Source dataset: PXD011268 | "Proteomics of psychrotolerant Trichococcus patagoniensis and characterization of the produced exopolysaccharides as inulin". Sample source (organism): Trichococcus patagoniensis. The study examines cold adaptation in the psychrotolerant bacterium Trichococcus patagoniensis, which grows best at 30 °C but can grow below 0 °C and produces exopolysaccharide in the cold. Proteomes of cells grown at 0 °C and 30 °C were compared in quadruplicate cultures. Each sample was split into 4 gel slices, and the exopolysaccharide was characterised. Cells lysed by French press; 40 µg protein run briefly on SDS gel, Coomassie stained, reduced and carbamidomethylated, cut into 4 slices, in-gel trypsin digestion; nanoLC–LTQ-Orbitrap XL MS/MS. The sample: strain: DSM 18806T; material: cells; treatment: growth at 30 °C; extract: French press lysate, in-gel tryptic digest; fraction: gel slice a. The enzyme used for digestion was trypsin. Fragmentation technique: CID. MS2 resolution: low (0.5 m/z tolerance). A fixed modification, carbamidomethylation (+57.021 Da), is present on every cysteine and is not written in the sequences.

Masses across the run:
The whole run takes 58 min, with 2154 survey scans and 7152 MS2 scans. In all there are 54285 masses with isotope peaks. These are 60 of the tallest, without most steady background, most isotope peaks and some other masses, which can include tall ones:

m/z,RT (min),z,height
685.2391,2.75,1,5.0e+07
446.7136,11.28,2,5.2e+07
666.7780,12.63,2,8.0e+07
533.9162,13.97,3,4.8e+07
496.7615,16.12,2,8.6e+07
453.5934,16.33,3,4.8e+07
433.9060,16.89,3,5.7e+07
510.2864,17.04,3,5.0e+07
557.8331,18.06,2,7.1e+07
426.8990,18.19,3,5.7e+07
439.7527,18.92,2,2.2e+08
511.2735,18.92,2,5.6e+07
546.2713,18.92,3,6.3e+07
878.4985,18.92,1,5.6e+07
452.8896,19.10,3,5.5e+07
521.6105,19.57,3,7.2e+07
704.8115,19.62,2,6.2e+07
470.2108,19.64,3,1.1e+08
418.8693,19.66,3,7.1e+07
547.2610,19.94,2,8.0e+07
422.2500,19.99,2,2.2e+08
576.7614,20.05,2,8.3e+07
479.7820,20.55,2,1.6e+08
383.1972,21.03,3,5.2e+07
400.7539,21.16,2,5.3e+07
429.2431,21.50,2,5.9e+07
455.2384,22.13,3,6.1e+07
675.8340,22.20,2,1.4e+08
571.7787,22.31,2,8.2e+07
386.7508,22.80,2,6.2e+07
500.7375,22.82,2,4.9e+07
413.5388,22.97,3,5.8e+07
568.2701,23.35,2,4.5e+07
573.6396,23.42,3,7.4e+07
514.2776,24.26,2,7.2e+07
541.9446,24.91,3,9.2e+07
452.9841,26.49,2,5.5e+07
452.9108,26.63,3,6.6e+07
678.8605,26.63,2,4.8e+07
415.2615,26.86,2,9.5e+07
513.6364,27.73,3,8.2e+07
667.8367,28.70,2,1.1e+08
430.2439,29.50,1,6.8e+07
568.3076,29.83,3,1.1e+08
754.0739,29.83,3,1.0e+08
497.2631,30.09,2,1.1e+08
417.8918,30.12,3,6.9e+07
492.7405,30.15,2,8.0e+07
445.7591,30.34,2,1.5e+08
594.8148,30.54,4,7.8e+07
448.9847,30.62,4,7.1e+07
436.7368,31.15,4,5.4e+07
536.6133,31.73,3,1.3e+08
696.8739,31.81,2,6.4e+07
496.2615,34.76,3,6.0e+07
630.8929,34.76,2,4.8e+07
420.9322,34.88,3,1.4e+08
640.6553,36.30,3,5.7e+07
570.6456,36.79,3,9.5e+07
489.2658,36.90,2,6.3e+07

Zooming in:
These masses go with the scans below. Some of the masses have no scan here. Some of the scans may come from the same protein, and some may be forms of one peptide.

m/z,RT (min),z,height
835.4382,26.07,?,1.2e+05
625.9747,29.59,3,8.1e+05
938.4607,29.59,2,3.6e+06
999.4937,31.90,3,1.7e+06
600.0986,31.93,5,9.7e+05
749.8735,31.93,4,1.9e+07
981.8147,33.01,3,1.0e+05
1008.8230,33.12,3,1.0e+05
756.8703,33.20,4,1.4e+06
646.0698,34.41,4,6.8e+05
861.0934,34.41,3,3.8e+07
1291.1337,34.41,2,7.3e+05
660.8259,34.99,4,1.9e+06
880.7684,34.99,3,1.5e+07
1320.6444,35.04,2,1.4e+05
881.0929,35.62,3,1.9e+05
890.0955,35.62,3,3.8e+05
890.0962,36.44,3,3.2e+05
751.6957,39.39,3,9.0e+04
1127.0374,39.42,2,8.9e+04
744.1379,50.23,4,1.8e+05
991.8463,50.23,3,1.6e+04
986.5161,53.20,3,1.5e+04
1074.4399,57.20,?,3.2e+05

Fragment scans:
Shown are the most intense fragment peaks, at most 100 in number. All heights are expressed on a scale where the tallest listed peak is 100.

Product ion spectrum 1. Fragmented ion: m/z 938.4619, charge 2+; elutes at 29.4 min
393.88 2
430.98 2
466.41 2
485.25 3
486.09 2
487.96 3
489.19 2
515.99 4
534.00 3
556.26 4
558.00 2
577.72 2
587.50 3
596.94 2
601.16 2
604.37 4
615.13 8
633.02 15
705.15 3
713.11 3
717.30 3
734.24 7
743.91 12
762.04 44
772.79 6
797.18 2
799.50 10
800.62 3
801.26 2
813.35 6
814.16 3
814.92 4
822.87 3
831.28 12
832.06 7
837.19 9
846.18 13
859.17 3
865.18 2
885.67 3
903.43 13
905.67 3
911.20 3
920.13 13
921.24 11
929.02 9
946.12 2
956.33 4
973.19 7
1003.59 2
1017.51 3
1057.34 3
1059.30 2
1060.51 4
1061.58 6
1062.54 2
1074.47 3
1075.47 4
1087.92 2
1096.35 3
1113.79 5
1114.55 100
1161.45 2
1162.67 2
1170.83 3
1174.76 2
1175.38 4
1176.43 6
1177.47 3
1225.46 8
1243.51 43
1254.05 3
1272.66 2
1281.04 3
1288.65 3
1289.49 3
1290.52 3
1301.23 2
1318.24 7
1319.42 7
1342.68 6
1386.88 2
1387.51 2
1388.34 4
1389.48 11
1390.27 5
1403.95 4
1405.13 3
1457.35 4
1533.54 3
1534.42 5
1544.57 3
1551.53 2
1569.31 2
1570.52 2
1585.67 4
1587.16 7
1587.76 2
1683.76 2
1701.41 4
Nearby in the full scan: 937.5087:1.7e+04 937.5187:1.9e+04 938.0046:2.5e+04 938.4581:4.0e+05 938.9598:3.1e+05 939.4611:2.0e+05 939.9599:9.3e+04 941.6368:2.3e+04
Proposed peptide: AIFSDVEPNPTTDTVNR (99%)
Peak assignments: 515.99 -> b5-H2O, 534.00 -> b5, 615.13 -> b6-H2O, 633.02 -> b6, 705.15 -> y6, 734.24 -> a7, 762.04 -> b7, 831.28 -> a8, 837.19 -> y15-H2O++, 846.18 -> y15++, 859.17 -> b8, 903.43 -> y8, 929.02 -> parent-H2O++, 956.33 -> b9-NH3, 973.19 -> b9, 1096.35 -> y10-H2O, 1114.55 -> y10, 1225.46 -> y11-H2O, 1243.51 -> y11, 1272.66 -> b12, 1387.51 -> b13, 1544.57 -> y14, 1587.76 -> b15

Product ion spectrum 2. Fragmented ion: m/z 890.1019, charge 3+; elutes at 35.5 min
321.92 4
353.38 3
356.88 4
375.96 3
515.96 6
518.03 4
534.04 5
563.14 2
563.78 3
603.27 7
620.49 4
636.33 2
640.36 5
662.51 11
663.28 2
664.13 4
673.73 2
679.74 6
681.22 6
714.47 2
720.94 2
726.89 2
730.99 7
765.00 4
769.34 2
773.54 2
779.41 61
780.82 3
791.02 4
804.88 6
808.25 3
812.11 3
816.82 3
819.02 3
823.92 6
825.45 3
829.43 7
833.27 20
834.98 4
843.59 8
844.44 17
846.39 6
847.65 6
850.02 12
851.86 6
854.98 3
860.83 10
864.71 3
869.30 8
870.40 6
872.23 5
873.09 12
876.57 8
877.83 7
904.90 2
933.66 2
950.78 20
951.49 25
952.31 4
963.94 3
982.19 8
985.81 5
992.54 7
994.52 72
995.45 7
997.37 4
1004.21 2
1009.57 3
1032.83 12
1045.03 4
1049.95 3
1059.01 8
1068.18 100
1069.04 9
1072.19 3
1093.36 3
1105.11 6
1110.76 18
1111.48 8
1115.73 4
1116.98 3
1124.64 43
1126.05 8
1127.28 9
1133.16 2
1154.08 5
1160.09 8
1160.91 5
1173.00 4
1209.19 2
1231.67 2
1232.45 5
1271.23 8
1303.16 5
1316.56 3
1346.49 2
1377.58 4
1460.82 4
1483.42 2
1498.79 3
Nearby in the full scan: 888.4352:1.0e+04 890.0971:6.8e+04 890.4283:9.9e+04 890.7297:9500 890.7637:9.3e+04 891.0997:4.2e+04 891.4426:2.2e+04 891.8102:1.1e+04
Proposed peptide: VSYAIFSDVEPNPT[Formyl]TDTVNRGTEK (15%); alternatively VSYAIFSDVEPNPTT[Formyl]DTVNRGTEK (15%); alternatively none of these (70%)
Peak assignments, assuming the first: 681.22 -> b6, 730.99 -> y13++, 779.41 -> y14++, 950.78 -> y17++, 994.52 -> y18++, 1059.01 -> y19-H2O++, 1068.18 -> y19++, 1111.48 -> b10, 1124.64 -> y20++, 1160.09 -> y21++, 1460.82 -> y13

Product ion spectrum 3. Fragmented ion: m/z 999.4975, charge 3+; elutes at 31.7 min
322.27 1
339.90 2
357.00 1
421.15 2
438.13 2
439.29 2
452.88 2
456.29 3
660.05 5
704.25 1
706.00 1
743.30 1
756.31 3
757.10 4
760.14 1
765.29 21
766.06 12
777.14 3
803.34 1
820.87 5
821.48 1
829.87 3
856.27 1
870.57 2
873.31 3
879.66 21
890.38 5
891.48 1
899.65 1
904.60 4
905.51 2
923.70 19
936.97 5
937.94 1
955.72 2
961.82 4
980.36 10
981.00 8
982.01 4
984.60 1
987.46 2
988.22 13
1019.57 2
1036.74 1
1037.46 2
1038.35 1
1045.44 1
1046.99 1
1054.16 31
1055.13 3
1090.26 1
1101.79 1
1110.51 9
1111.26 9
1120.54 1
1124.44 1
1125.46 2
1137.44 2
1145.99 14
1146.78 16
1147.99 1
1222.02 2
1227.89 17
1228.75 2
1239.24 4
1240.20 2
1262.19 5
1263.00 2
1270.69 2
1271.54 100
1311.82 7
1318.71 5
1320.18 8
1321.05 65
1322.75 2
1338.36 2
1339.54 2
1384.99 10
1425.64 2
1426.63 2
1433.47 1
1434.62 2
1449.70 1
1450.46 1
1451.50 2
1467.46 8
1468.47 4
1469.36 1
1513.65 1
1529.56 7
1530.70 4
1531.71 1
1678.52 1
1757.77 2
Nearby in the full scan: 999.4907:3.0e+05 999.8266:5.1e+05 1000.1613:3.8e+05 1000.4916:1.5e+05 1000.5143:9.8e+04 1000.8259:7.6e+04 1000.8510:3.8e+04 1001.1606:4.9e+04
Proposed peptide: NNKVSYAIFSDVEPNPTTDTVNRGTEK (99%)
Peak assignments: 339.90 -> b3-NH3, 452.88 -> y8++, 456.29 -> b4, 756.31 -> y14-H2O++, 765.29 -> y14++, 777.14 -> b7, 820.87 -> y15-H2O++, 829.87 -> y15++, 873.31 -> b8-NH3, 879.66 -> y16++ or b16-H2O++, 890.38 -> b8, 891.48 -> b8 M+1, 923.70 -> y25+++, 936.97 -> y17++, 980.36 -> y18++ or b18-H2O++, 1054.16 -> y19++, 1110.51 -> y20++, 1145.99 -> y21++, 1146.78 -> b21++, 1227.89 -> y22++, 1262.19 -> y23-H2O++, 1271.54 -> y23++, 1318.71 -> y12, 1321.05 -> y24++, 1338.36 -> b12, 1339.54 -> b12 M+1, 1384.99 -> y25++, 1425.64 -> b26++, 1467.46 -> b13, 1468.47 -> b13 M+1, 1529.56 -> y14, 1530.70 -> y14 M+1

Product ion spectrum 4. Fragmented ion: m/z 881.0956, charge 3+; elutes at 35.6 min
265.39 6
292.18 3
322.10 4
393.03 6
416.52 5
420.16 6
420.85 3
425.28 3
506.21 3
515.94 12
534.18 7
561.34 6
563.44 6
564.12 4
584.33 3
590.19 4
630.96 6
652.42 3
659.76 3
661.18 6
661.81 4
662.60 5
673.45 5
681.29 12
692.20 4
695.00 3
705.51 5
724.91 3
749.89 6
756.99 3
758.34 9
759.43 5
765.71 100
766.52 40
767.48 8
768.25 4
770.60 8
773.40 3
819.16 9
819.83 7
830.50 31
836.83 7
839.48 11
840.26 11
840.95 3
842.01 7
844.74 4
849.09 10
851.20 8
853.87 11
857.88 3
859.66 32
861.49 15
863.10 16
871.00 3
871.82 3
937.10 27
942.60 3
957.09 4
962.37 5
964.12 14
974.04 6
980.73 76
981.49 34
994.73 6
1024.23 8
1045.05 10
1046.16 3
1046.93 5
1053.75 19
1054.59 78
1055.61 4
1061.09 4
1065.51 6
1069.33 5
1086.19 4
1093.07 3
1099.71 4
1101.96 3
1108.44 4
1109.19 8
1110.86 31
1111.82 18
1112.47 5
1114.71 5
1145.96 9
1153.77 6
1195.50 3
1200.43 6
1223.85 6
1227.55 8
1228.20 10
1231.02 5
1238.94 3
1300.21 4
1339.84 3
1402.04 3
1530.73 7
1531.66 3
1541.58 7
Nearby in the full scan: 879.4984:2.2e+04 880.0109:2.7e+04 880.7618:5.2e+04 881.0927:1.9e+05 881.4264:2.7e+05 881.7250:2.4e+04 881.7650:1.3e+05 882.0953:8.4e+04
Against scan 3, this peptide measures about 355.21 Da lighter. The peaks in common include that scan's y14++, y19++, y20++ and y22++.
Proposed peptide: VSYAIFSDVEPNPTTDTVN[Deamidated]RGTEK (70%); alternatively VSYAIFSDVEPN[Deamidated]PTTDTVNRGTEK (15%); alternatively none of these (15%)
Peak assignments, assuming the first: 322.10 -> a3, 534.18 -> b5, 590.19 -> y5, 681.29 -> b6, 765.71 -> y14++, 819.16 -> y22+++, 830.50 -> y15++, 980.73 -> y18++, 1054.59 -> y19++, 1110.86 -> y20++, 1228.20 -> y22++, 1530.73 -> y14, 1531.66 -> y14 M+1

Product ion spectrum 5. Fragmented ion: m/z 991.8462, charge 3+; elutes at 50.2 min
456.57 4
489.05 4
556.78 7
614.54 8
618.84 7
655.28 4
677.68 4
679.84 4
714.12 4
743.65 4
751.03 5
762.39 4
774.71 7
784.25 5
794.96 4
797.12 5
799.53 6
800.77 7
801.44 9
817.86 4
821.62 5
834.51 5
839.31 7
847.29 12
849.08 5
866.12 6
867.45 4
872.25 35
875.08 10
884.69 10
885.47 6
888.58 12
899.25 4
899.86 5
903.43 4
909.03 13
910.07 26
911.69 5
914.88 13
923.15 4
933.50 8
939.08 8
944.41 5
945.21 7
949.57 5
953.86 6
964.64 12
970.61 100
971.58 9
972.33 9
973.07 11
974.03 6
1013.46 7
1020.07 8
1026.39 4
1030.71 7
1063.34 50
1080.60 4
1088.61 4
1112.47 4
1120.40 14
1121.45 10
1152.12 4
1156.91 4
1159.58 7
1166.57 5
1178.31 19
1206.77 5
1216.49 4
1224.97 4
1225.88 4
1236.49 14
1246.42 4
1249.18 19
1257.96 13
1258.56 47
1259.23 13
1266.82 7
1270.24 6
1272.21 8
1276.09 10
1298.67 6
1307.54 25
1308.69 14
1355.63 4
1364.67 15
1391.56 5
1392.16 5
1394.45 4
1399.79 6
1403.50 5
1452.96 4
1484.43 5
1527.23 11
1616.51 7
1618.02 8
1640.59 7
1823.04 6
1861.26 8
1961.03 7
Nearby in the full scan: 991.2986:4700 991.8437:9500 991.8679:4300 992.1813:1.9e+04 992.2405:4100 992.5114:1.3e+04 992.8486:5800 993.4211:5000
Proposed peptide: VFIVCDDGM[Oxidation]VKFGYVDVVIEQLKQR (99%)
Peak assignments: 801.44 -> y6, 847.29 -> y14++, 872.25 -> y22+++, 910.07 -> y23+++, 911.69 -> y15++, 972.33 -> b17-H2O++ or b17-NH3++, 1030.71 -> b18++, 1063.34 -> y18++, 1120.40 -> y19++, 1178.31 -> y20++, 1249.18 -> y21-H2O++, 1258.56 -> y21++, 1272.21 -> b22++, 1307.54 -> y22++, 1364.67 -> y23++, 1961.03 -> b17

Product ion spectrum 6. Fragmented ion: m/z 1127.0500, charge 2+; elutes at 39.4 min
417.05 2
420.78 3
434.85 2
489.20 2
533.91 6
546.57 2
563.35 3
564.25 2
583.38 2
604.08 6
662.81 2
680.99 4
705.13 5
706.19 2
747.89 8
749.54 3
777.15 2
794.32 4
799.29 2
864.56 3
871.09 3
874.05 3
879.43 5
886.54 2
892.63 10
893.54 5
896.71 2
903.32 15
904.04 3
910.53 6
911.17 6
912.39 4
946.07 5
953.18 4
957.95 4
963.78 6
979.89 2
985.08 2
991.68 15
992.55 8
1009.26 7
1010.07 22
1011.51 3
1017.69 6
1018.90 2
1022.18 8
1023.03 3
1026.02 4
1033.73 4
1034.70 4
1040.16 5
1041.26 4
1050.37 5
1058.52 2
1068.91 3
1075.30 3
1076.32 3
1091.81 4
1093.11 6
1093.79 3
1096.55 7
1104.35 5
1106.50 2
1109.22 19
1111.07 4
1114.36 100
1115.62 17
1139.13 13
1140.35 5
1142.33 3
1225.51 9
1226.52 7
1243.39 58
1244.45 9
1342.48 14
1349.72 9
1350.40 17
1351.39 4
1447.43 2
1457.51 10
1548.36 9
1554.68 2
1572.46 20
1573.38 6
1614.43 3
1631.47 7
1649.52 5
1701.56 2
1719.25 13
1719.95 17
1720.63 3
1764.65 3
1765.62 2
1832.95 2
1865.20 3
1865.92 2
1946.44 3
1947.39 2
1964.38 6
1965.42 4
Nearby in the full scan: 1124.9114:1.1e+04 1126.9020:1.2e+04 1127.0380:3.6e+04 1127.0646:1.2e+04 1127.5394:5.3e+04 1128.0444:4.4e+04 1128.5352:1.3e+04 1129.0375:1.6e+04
Relative to scan 1, the neutral mass is about 377.18 Da heavier. The peaks in common include that scan's y6, y8, y10 and y11. Moved by the same mass: scan 1's b5 to 911.17 (b8 here), b6 to 1010.07 (b9 here), b7 to 1139.13 (b10 here), b9 to 1350.40 (b12 here), b12 to 1649.52 (b15 here).
Proposed peptide: VSYAIFS[Formyl]DVEPNPTTDTVNR (90%)
Peak assignments: 489.20 -> y4, 604.08 -> y5, 705.13 -> y6, 706.19 -> y6 M+1, 903.32 -> y8, 911.17 -> b8, 1010.07 -> b9, 1114.36 -> y10, 1139.13 -> b10, 1225.51 -> y11-H2O, 1243.39 -> y11, 1244.45 -> y11 M+1, 1342.48 -> y12, 1350.40 -> b12, 1351.39 -> b12 M+1, 1447.43 -> b13, 1457.51 -> y13, 1548.36 -> b14, 1572.46 -> y14, 1573.38 -> y14 M+1, 1631.47 -> b15-H2O, 1649.52 -> b15, 1701.56 -> y15-H2O, 1764.65 -> b16, 1765.62 -> b16 M+1

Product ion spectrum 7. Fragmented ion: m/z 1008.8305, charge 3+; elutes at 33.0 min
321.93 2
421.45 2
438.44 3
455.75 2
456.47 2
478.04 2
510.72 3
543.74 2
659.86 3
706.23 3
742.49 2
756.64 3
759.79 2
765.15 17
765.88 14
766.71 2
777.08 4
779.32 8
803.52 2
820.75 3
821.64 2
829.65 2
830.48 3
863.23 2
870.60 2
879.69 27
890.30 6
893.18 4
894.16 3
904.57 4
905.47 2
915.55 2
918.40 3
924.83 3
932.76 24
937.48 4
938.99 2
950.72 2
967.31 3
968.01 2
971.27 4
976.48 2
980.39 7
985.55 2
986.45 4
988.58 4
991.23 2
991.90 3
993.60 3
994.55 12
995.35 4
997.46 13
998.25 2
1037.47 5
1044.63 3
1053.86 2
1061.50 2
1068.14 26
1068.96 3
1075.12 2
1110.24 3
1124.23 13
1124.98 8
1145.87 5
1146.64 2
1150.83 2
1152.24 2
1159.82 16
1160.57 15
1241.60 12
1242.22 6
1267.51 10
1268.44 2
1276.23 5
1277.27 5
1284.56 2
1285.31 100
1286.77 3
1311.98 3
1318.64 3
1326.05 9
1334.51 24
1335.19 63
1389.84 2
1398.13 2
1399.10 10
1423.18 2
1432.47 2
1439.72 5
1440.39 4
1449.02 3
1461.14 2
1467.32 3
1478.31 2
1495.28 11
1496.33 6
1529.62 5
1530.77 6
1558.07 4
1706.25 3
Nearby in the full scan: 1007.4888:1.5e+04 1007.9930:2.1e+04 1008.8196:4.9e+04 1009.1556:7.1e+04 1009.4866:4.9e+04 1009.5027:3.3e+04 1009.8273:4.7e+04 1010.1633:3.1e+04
Relative to scan 3, the neutral mass is about 28.00 Da heavier. The peaks in common include scan 3's b8, y12, y14 and y14++. Moved by the same mass, divided by the ion's charge: scan 3's b13 to 1495.28, b26++ to 1439.72, y19++ to 1068.14, y20++ to 1124.23, y21++ to 1159.82.
Proposed peptide: NNKVSYAIFS[Formyl]DVEPNPTTDTVNRGTEK (85%); alternatively none of these (15%)
Peak assignments: 706.23 -> b6, 765.15 -> y14++, 879.69 -> y16++, 890.30 -> b8, 932.76 -> y25+++, 994.55 -> y18++ or b18-H2O++, 1037.47 -> b9, 1068.14 -> y19++, 1124.23 -> y20++, 1159.82 -> y21++, 1241.60 -> y22++, 1267.51 -> b11, 1268.44 -> b11 M+1, 1285.31 -> y23++, 1318.64 -> y12, 1326.05 -> y24-NH3++ or y24-H2O++, 1334.51 -> y24++, 1399.10 -> y25++, 1439.72 -> b26++, 1495.28 -> b13, 1496.33 -> b13 M+1, 1529.62 -> y14

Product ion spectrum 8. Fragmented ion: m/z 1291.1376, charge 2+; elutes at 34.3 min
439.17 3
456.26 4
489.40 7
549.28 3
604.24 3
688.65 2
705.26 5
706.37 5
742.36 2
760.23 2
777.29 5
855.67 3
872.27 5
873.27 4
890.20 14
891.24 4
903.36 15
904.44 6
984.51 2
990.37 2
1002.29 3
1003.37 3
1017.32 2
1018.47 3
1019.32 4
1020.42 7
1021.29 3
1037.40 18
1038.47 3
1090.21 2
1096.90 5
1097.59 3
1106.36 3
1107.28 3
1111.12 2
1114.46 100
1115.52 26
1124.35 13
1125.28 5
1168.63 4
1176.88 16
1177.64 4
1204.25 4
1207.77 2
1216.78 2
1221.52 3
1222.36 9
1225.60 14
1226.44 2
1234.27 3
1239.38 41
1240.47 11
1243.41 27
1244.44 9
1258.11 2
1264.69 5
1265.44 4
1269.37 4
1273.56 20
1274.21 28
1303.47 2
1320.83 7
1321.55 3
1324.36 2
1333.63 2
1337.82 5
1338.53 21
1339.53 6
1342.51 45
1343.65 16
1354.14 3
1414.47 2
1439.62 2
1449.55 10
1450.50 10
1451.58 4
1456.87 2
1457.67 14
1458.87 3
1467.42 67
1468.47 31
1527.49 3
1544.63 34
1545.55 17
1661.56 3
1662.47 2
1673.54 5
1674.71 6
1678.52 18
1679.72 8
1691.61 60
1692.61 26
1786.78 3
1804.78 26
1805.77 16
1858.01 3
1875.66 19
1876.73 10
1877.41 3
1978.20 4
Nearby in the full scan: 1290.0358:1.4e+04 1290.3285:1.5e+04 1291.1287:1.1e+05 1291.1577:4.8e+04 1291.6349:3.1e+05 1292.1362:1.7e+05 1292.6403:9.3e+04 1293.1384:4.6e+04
Relative to scan 3, this peptide measures about 415.21 Da lighter. The peaks in common include scan 3's b4, b7, b8, b12 and b13. Shifted by that mass: scan 3's y12 to 903.36 (y8 here), y14 to 1114.46 (y10 here).
Proposed peptide: NNKVSYAIFSDVEPNPTTDTVNR (99%)
Peak assignments: 439.17 -> b4-NH3, 456.26 -> b4, 604.24 -> y5, 705.26 -> y6, 760.23 -> b7-NH3, 777.29 -> b7, 872.27 -> b8-H2O, 890.20 -> b8, 891.24 -> b8 M+1, 903.36 -> y8, 904.44 -> y8 M+1, 1017.32 -> y9, 1019.32 -> b9-H2O, 1020.42 -> b9-NH3, 1021.29 -> b9-NH3 M+1, 1037.40 -> b9, 1038.47 -> b9 M+1, 1106.36 -> b10-H2O, 1114.46 -> y10, 1115.52 -> y10 M+1, 1124.35 -> b10, 1125.28 -> b10 M+1, 1176.88 -> y21++, 1221.52 -> b11-H2O, 1222.36 -> b11-NH3, 1239.38 -> b11, 1240.47 -> b11 M+1, 1243.41 -> y11, 1244.44 -> y11 M+1, 1321.55 -> b12-NH3, 1338.53 -> b12, 1339.53 -> b12 M+1, 1342.51 -> y12, 1343.65 -> y12 M+1, 1449.55 -> b13-H2O, 1450.50 -> b13-H2O M+1, 1457.67 -> y13, 1467.42 -> b13, 1468.47 -> b13 M+1, 1527.49 -> y14-NH3, 1544.63 -> y14, 1545.55 -> y14 M+1, 1661.56 -> b15-NH3, 1662.47 -> b15-NH3 M+1, 1673.54 -> y15-H2O, 1674.71 -> y15-NH3, 1678.52 -> b15, 1679.72 -> b15 M+1, 1691.61 -> y15, 1692.61 -> y15 M+1, 1786.78 -> y16-H2O, 1804.78 -> y16, 1805.77 -> y16 M+1, 1875.66 -> y17

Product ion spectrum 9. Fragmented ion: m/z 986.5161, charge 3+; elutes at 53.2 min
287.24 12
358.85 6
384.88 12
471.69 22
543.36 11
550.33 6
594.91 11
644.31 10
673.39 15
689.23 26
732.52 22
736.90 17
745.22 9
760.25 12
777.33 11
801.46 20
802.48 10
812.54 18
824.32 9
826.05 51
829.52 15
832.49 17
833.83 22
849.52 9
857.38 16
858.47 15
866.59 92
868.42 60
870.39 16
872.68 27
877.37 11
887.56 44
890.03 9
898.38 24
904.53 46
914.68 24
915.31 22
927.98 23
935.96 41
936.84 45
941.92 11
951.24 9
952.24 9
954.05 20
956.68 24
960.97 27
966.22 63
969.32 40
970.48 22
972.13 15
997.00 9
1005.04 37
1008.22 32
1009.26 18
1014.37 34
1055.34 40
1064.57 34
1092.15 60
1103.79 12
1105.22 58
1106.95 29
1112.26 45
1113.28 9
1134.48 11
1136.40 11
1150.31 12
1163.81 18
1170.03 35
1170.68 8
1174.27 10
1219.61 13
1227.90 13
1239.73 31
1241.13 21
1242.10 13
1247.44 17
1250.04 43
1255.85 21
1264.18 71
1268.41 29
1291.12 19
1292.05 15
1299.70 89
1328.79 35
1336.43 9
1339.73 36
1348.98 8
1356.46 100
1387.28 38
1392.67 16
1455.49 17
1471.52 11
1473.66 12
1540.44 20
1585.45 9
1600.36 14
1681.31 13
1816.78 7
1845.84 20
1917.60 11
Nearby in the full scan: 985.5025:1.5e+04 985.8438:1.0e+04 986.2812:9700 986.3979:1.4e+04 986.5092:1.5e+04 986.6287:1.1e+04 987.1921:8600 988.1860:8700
Against scan 5, this peptide measures about 15.99 Da lighter. Shared peaks include scan 5's y6. Shifted by that mass, divided by the ion's charge: scan 5's b22++ to 1264.18, y18++ to 1055.34, y20++ to 1170.03, y22++ to 1299.70, y23++ to 1356.46.
Proposed peptide: VFIVCDDGMVKFGYVDVVIEQLKQR (99%)
Peak assignments: 358.85 -> b6-H2O++, 801.46 -> y6, 802.48 -> y6 M+1, 849.52 -> b7, 904.53 -> y23+++, 914.68 -> y7 or b16-H2O++, 952.24 -> y16-H2O++, 960.97 -> y16++, 1055.34 -> y18++, 1136.40 -> b10, 1170.03 -> y20++, 1227.90 -> y10, 1250.04 -> y21++, 1264.18 -> b22++, 1299.70 -> y22++, 1356.46 -> y23++, 1392.67 -> b24++, 1845.84 -> b16

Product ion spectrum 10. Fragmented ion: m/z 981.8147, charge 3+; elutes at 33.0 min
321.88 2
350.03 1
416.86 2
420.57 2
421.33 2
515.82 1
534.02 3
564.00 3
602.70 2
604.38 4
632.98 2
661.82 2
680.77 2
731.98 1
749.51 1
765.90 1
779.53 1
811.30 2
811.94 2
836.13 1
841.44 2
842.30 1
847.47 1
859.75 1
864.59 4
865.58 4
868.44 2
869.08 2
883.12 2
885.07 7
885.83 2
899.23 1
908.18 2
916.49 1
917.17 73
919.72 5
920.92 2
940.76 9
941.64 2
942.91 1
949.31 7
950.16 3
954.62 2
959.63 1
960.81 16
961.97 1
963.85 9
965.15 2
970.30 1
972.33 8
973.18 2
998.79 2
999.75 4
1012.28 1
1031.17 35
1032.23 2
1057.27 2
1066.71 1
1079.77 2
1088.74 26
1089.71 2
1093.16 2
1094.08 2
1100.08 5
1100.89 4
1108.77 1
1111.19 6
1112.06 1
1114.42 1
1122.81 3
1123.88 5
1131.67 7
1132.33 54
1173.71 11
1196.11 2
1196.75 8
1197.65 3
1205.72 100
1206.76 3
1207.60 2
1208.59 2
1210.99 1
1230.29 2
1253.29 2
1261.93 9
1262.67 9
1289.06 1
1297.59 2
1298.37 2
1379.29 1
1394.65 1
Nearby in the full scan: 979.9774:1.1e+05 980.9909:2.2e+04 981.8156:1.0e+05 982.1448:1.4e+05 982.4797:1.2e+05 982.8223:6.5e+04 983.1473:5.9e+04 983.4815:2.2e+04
Proposed peptide: VSYAIFSDVEPNPTTDTVNRGTEKM[Oxidation]R (99%)
Peak assignments: 604.38 -> y10++, 868.44 -> y15++, 917.17 -> y16++, 1031.17 -> y18++, 1088.74 -> y19++, 1132.33 -> y20++, 1196.75 -> y21-H2O++, 1205.72 -> y21++, 1261.93 -> y22++, 1297.59 -> y23++

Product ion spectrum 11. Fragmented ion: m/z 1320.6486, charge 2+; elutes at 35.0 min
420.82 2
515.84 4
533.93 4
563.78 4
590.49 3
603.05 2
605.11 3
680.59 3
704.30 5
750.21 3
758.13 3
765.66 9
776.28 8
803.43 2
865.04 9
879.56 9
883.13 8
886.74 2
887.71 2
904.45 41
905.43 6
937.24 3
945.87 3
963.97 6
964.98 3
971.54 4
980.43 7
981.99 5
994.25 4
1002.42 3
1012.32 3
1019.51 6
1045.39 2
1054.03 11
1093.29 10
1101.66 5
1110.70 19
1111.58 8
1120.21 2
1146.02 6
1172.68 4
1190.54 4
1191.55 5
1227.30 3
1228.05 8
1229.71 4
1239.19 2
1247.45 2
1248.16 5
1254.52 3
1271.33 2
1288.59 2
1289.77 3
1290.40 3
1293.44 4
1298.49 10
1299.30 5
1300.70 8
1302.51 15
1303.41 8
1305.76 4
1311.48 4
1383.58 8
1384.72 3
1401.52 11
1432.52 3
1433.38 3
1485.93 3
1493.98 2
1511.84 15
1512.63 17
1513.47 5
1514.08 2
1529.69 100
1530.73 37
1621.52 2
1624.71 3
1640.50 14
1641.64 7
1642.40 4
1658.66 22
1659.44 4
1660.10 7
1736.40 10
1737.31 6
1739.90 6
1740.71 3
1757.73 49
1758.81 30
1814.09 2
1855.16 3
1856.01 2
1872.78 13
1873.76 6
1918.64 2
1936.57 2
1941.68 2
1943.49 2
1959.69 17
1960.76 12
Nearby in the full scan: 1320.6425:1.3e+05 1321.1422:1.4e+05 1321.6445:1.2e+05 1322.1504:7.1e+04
Against scan 3, the neutral mass is about 356.19 Da lighter. Shared peaks include scan 3's y14, y14++, y19++, y20++ and y21++.
Proposed peptide: VSYAIFSDVEPNPTTDTVNRGTEK (99%)
Peak assignments: 704.30 -> y6, 750.21 -> b7-H2O, 765.66 -> y14++, 803.43 -> y7, 879.56 -> y16++, 904.45 -> y8, 905.43 -> y8 M+1, 980.43 -> y18++, 1002.42 -> y9-NH3, 1019.51 -> y9, 1054.03 -> y19++, 1093.29 -> b10-H2O, 1110.70 -> y20++, 1146.02 -> y21++, 1190.54 -> b11-H2O, 1401.52 -> b13-H2O, 1432.52 -> y13, 1433.38 -> y13 M+1, 1512.63 -> y14-NH3, 1513.47 -> y14-NH3 M+1, 1529.69 -> y14, 1530.73 -> y14 M+1, 1621.52 -> b15, 1658.66 -> y15, 1736.40 -> b16, 1737.31 -> b16 M+1, 1757.73 -> y16, 1758.81 -> y16 M+1, 1872.78 -> y17, 1873.76 -> y17 M+1, 1959.69 -> y18, 1960.76 -> y18 M+1

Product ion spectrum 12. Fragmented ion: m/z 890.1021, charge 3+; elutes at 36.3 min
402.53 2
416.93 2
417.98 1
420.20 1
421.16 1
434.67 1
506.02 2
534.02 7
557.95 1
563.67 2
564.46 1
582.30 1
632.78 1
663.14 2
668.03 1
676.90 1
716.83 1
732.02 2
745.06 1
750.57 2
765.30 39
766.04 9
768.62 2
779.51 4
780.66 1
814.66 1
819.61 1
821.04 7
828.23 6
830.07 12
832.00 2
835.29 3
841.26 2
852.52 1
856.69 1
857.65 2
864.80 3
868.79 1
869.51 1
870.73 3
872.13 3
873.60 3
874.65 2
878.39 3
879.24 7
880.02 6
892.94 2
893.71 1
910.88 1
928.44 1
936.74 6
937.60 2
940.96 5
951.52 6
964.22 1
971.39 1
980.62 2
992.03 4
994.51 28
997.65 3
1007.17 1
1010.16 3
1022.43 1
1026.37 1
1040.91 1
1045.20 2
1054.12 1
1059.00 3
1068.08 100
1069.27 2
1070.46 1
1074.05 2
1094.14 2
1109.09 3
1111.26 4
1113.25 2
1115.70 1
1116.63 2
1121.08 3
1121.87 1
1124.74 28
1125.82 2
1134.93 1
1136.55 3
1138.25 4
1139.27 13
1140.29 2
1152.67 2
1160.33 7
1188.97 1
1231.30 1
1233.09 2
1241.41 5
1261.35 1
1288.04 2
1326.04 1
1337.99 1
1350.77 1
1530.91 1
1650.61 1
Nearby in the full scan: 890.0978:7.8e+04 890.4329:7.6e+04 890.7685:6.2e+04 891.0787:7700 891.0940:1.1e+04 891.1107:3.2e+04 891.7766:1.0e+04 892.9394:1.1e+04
Against scan 11, this peptide measures about 28.00 Da heavier. Shared peaks include scan 11's y14++ and y16++. Shifted by that mass, divided by the ion's charge: scan 11's y18++ to 994.51, y19++ to 1068.08, y20++ to 1124.74.
Proposed peptide: VSYAIFS[Formyl]DVEPNPTTDTVNRGTEK (90%)
Peak assignments: 534.02 -> b5, 765.30 -> y14++, 766.04 -> b14-H2O++, 830.07 -> y15++, 879.24 -> y16++, 936.74 -> y17++, 994.51 -> y18++, 1010.16 -> b9, 1068.08 -> y19++, 1124.74 -> y20++, 1139.27 -> b10, 1140.29 -> b10 M+1, 1241.41 -> y22++

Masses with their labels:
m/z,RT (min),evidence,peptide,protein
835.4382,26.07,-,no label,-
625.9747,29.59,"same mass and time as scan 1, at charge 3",AIFSDVEPNPTTDTVNR,Aldehyde-alcohol dehydrogenase (A0A2T5I843)
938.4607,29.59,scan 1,AIFSDVEPNPTTDTVNR,Aldehyde-alcohol dehydrogenase (A0A2T5I843)
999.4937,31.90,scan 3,NNKVSYAIFSDVEPNPTTDTVNRGTEK,Aldehyde-alcohol dehydrogenase (A0A2T5I843)
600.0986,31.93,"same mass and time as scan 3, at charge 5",NNKVSYAIFSDVEPNPTTDTVNRGTEK,Aldehyde-alcohol dehydrogenase (A0A2T5I843)
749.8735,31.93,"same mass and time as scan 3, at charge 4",NNKVSYAIFSDVEPNPTTDTVNRGTEK,Aldehyde-alcohol dehydrogenase (A0A2T5I843)
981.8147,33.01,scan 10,VSYAIFSDVEPNPTTDTVNRGTEKM[Oxidation]R,Aldehyde-alcohol dehydrogenase (A0A2T5I843)
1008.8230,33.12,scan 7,NNKVSYAIFS[Formyl]DVEPNPTTDTVNRGTEK,Aldehyde-alcohol dehydrogenase (A0A2T5I843)
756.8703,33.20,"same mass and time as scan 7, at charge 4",NNKVSYAIFS[Formyl]DVEPNPTTDTVNRGTEK,Aldehyde-alcohol dehydrogenase (A0A2T5I843)
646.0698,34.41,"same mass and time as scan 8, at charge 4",NNKVSYAIFSDVEPNPTTDTVNR,Aldehyde-alcohol dehydrogenase (A0A2T5I843)
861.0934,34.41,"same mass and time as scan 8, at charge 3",NNKVSYAIFSDVEPNPTTDTVNR,Aldehyde-alcohol dehydrogenase (A0A2T5I843)
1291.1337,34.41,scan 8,NNKVSYAIFSDVEPNPTTDTVNR,Aldehyde-alcohol dehydrogenase (A0A2T5I843)
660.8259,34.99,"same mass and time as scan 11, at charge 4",VSYAIFSDVEPNPTTDTVNRGTEK,Aldehyde-alcohol dehydrogenase (A0A2T5I843)
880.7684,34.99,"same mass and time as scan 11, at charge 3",VSYAIFSDVEPNPTTDTVNRGTEK,Aldehyde-alcohol dehydrogenase (A0A2T5I843)
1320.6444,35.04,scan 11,VSYAIFSDVEPNPTTDTVNRGTEK,Aldehyde-alcohol dehydrogenase (A0A2T5I843)
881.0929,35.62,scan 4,VSYAIFSDVEPNPTTDTVN[Deamidated]RGTEK (site uncertain),Aldehyde-alcohol dehydrogenase (A0A2T5I843)
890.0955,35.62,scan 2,VSYAIFSDVEPNPT[Formyl]TDTVNRGTEK (only a guess),"Aldehyde-alcohol dehydrogenase (A0A2T5I843), if the peptide is right"
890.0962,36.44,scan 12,VSYAIFS[Formyl]DVEPNPTTDTVNRGTEK,Aldehyde-alcohol dehydrogenase (A0A2T5I843)
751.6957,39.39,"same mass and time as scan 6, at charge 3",VSYAIFS[Formyl]DVEPNPTTDTVNR,Aldehyde-alcohol dehydrogenase (A0A2T5I843)
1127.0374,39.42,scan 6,VSYAIFS[Formyl]DVEPNPTTDTVNR,Aldehyde-alcohol dehydrogenase (A0A2T5I843)
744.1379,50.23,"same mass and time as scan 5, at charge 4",VFIVCDDGM[Oxidation]VKFGYVDVVIEQLKQR,Aldehyde-alcohol dehydrogenase (A0A2T5I843)
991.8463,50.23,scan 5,VFIVCDDGM[Oxidation]VKFGYVDVVIEQLKQR,Aldehyde-alcohol dehydrogenase (A0A2T5I843)
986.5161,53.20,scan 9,VFIVCDDGMVKFGYVDVVIEQLKQR,Aldehyde-alcohol dehydrogenase (A0A2T5I843)
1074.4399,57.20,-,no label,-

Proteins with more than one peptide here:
- Scans 1, 3, 4, 5, 6, 7, 8, 9, 10, 11 and 12: 7 peptides of Aldehyde-alcohol dehydrogenase (C8U37_1337, A0A2T5I843). These scans cover residues 489-542 of its 867 residues. Scan 2 may belong here too.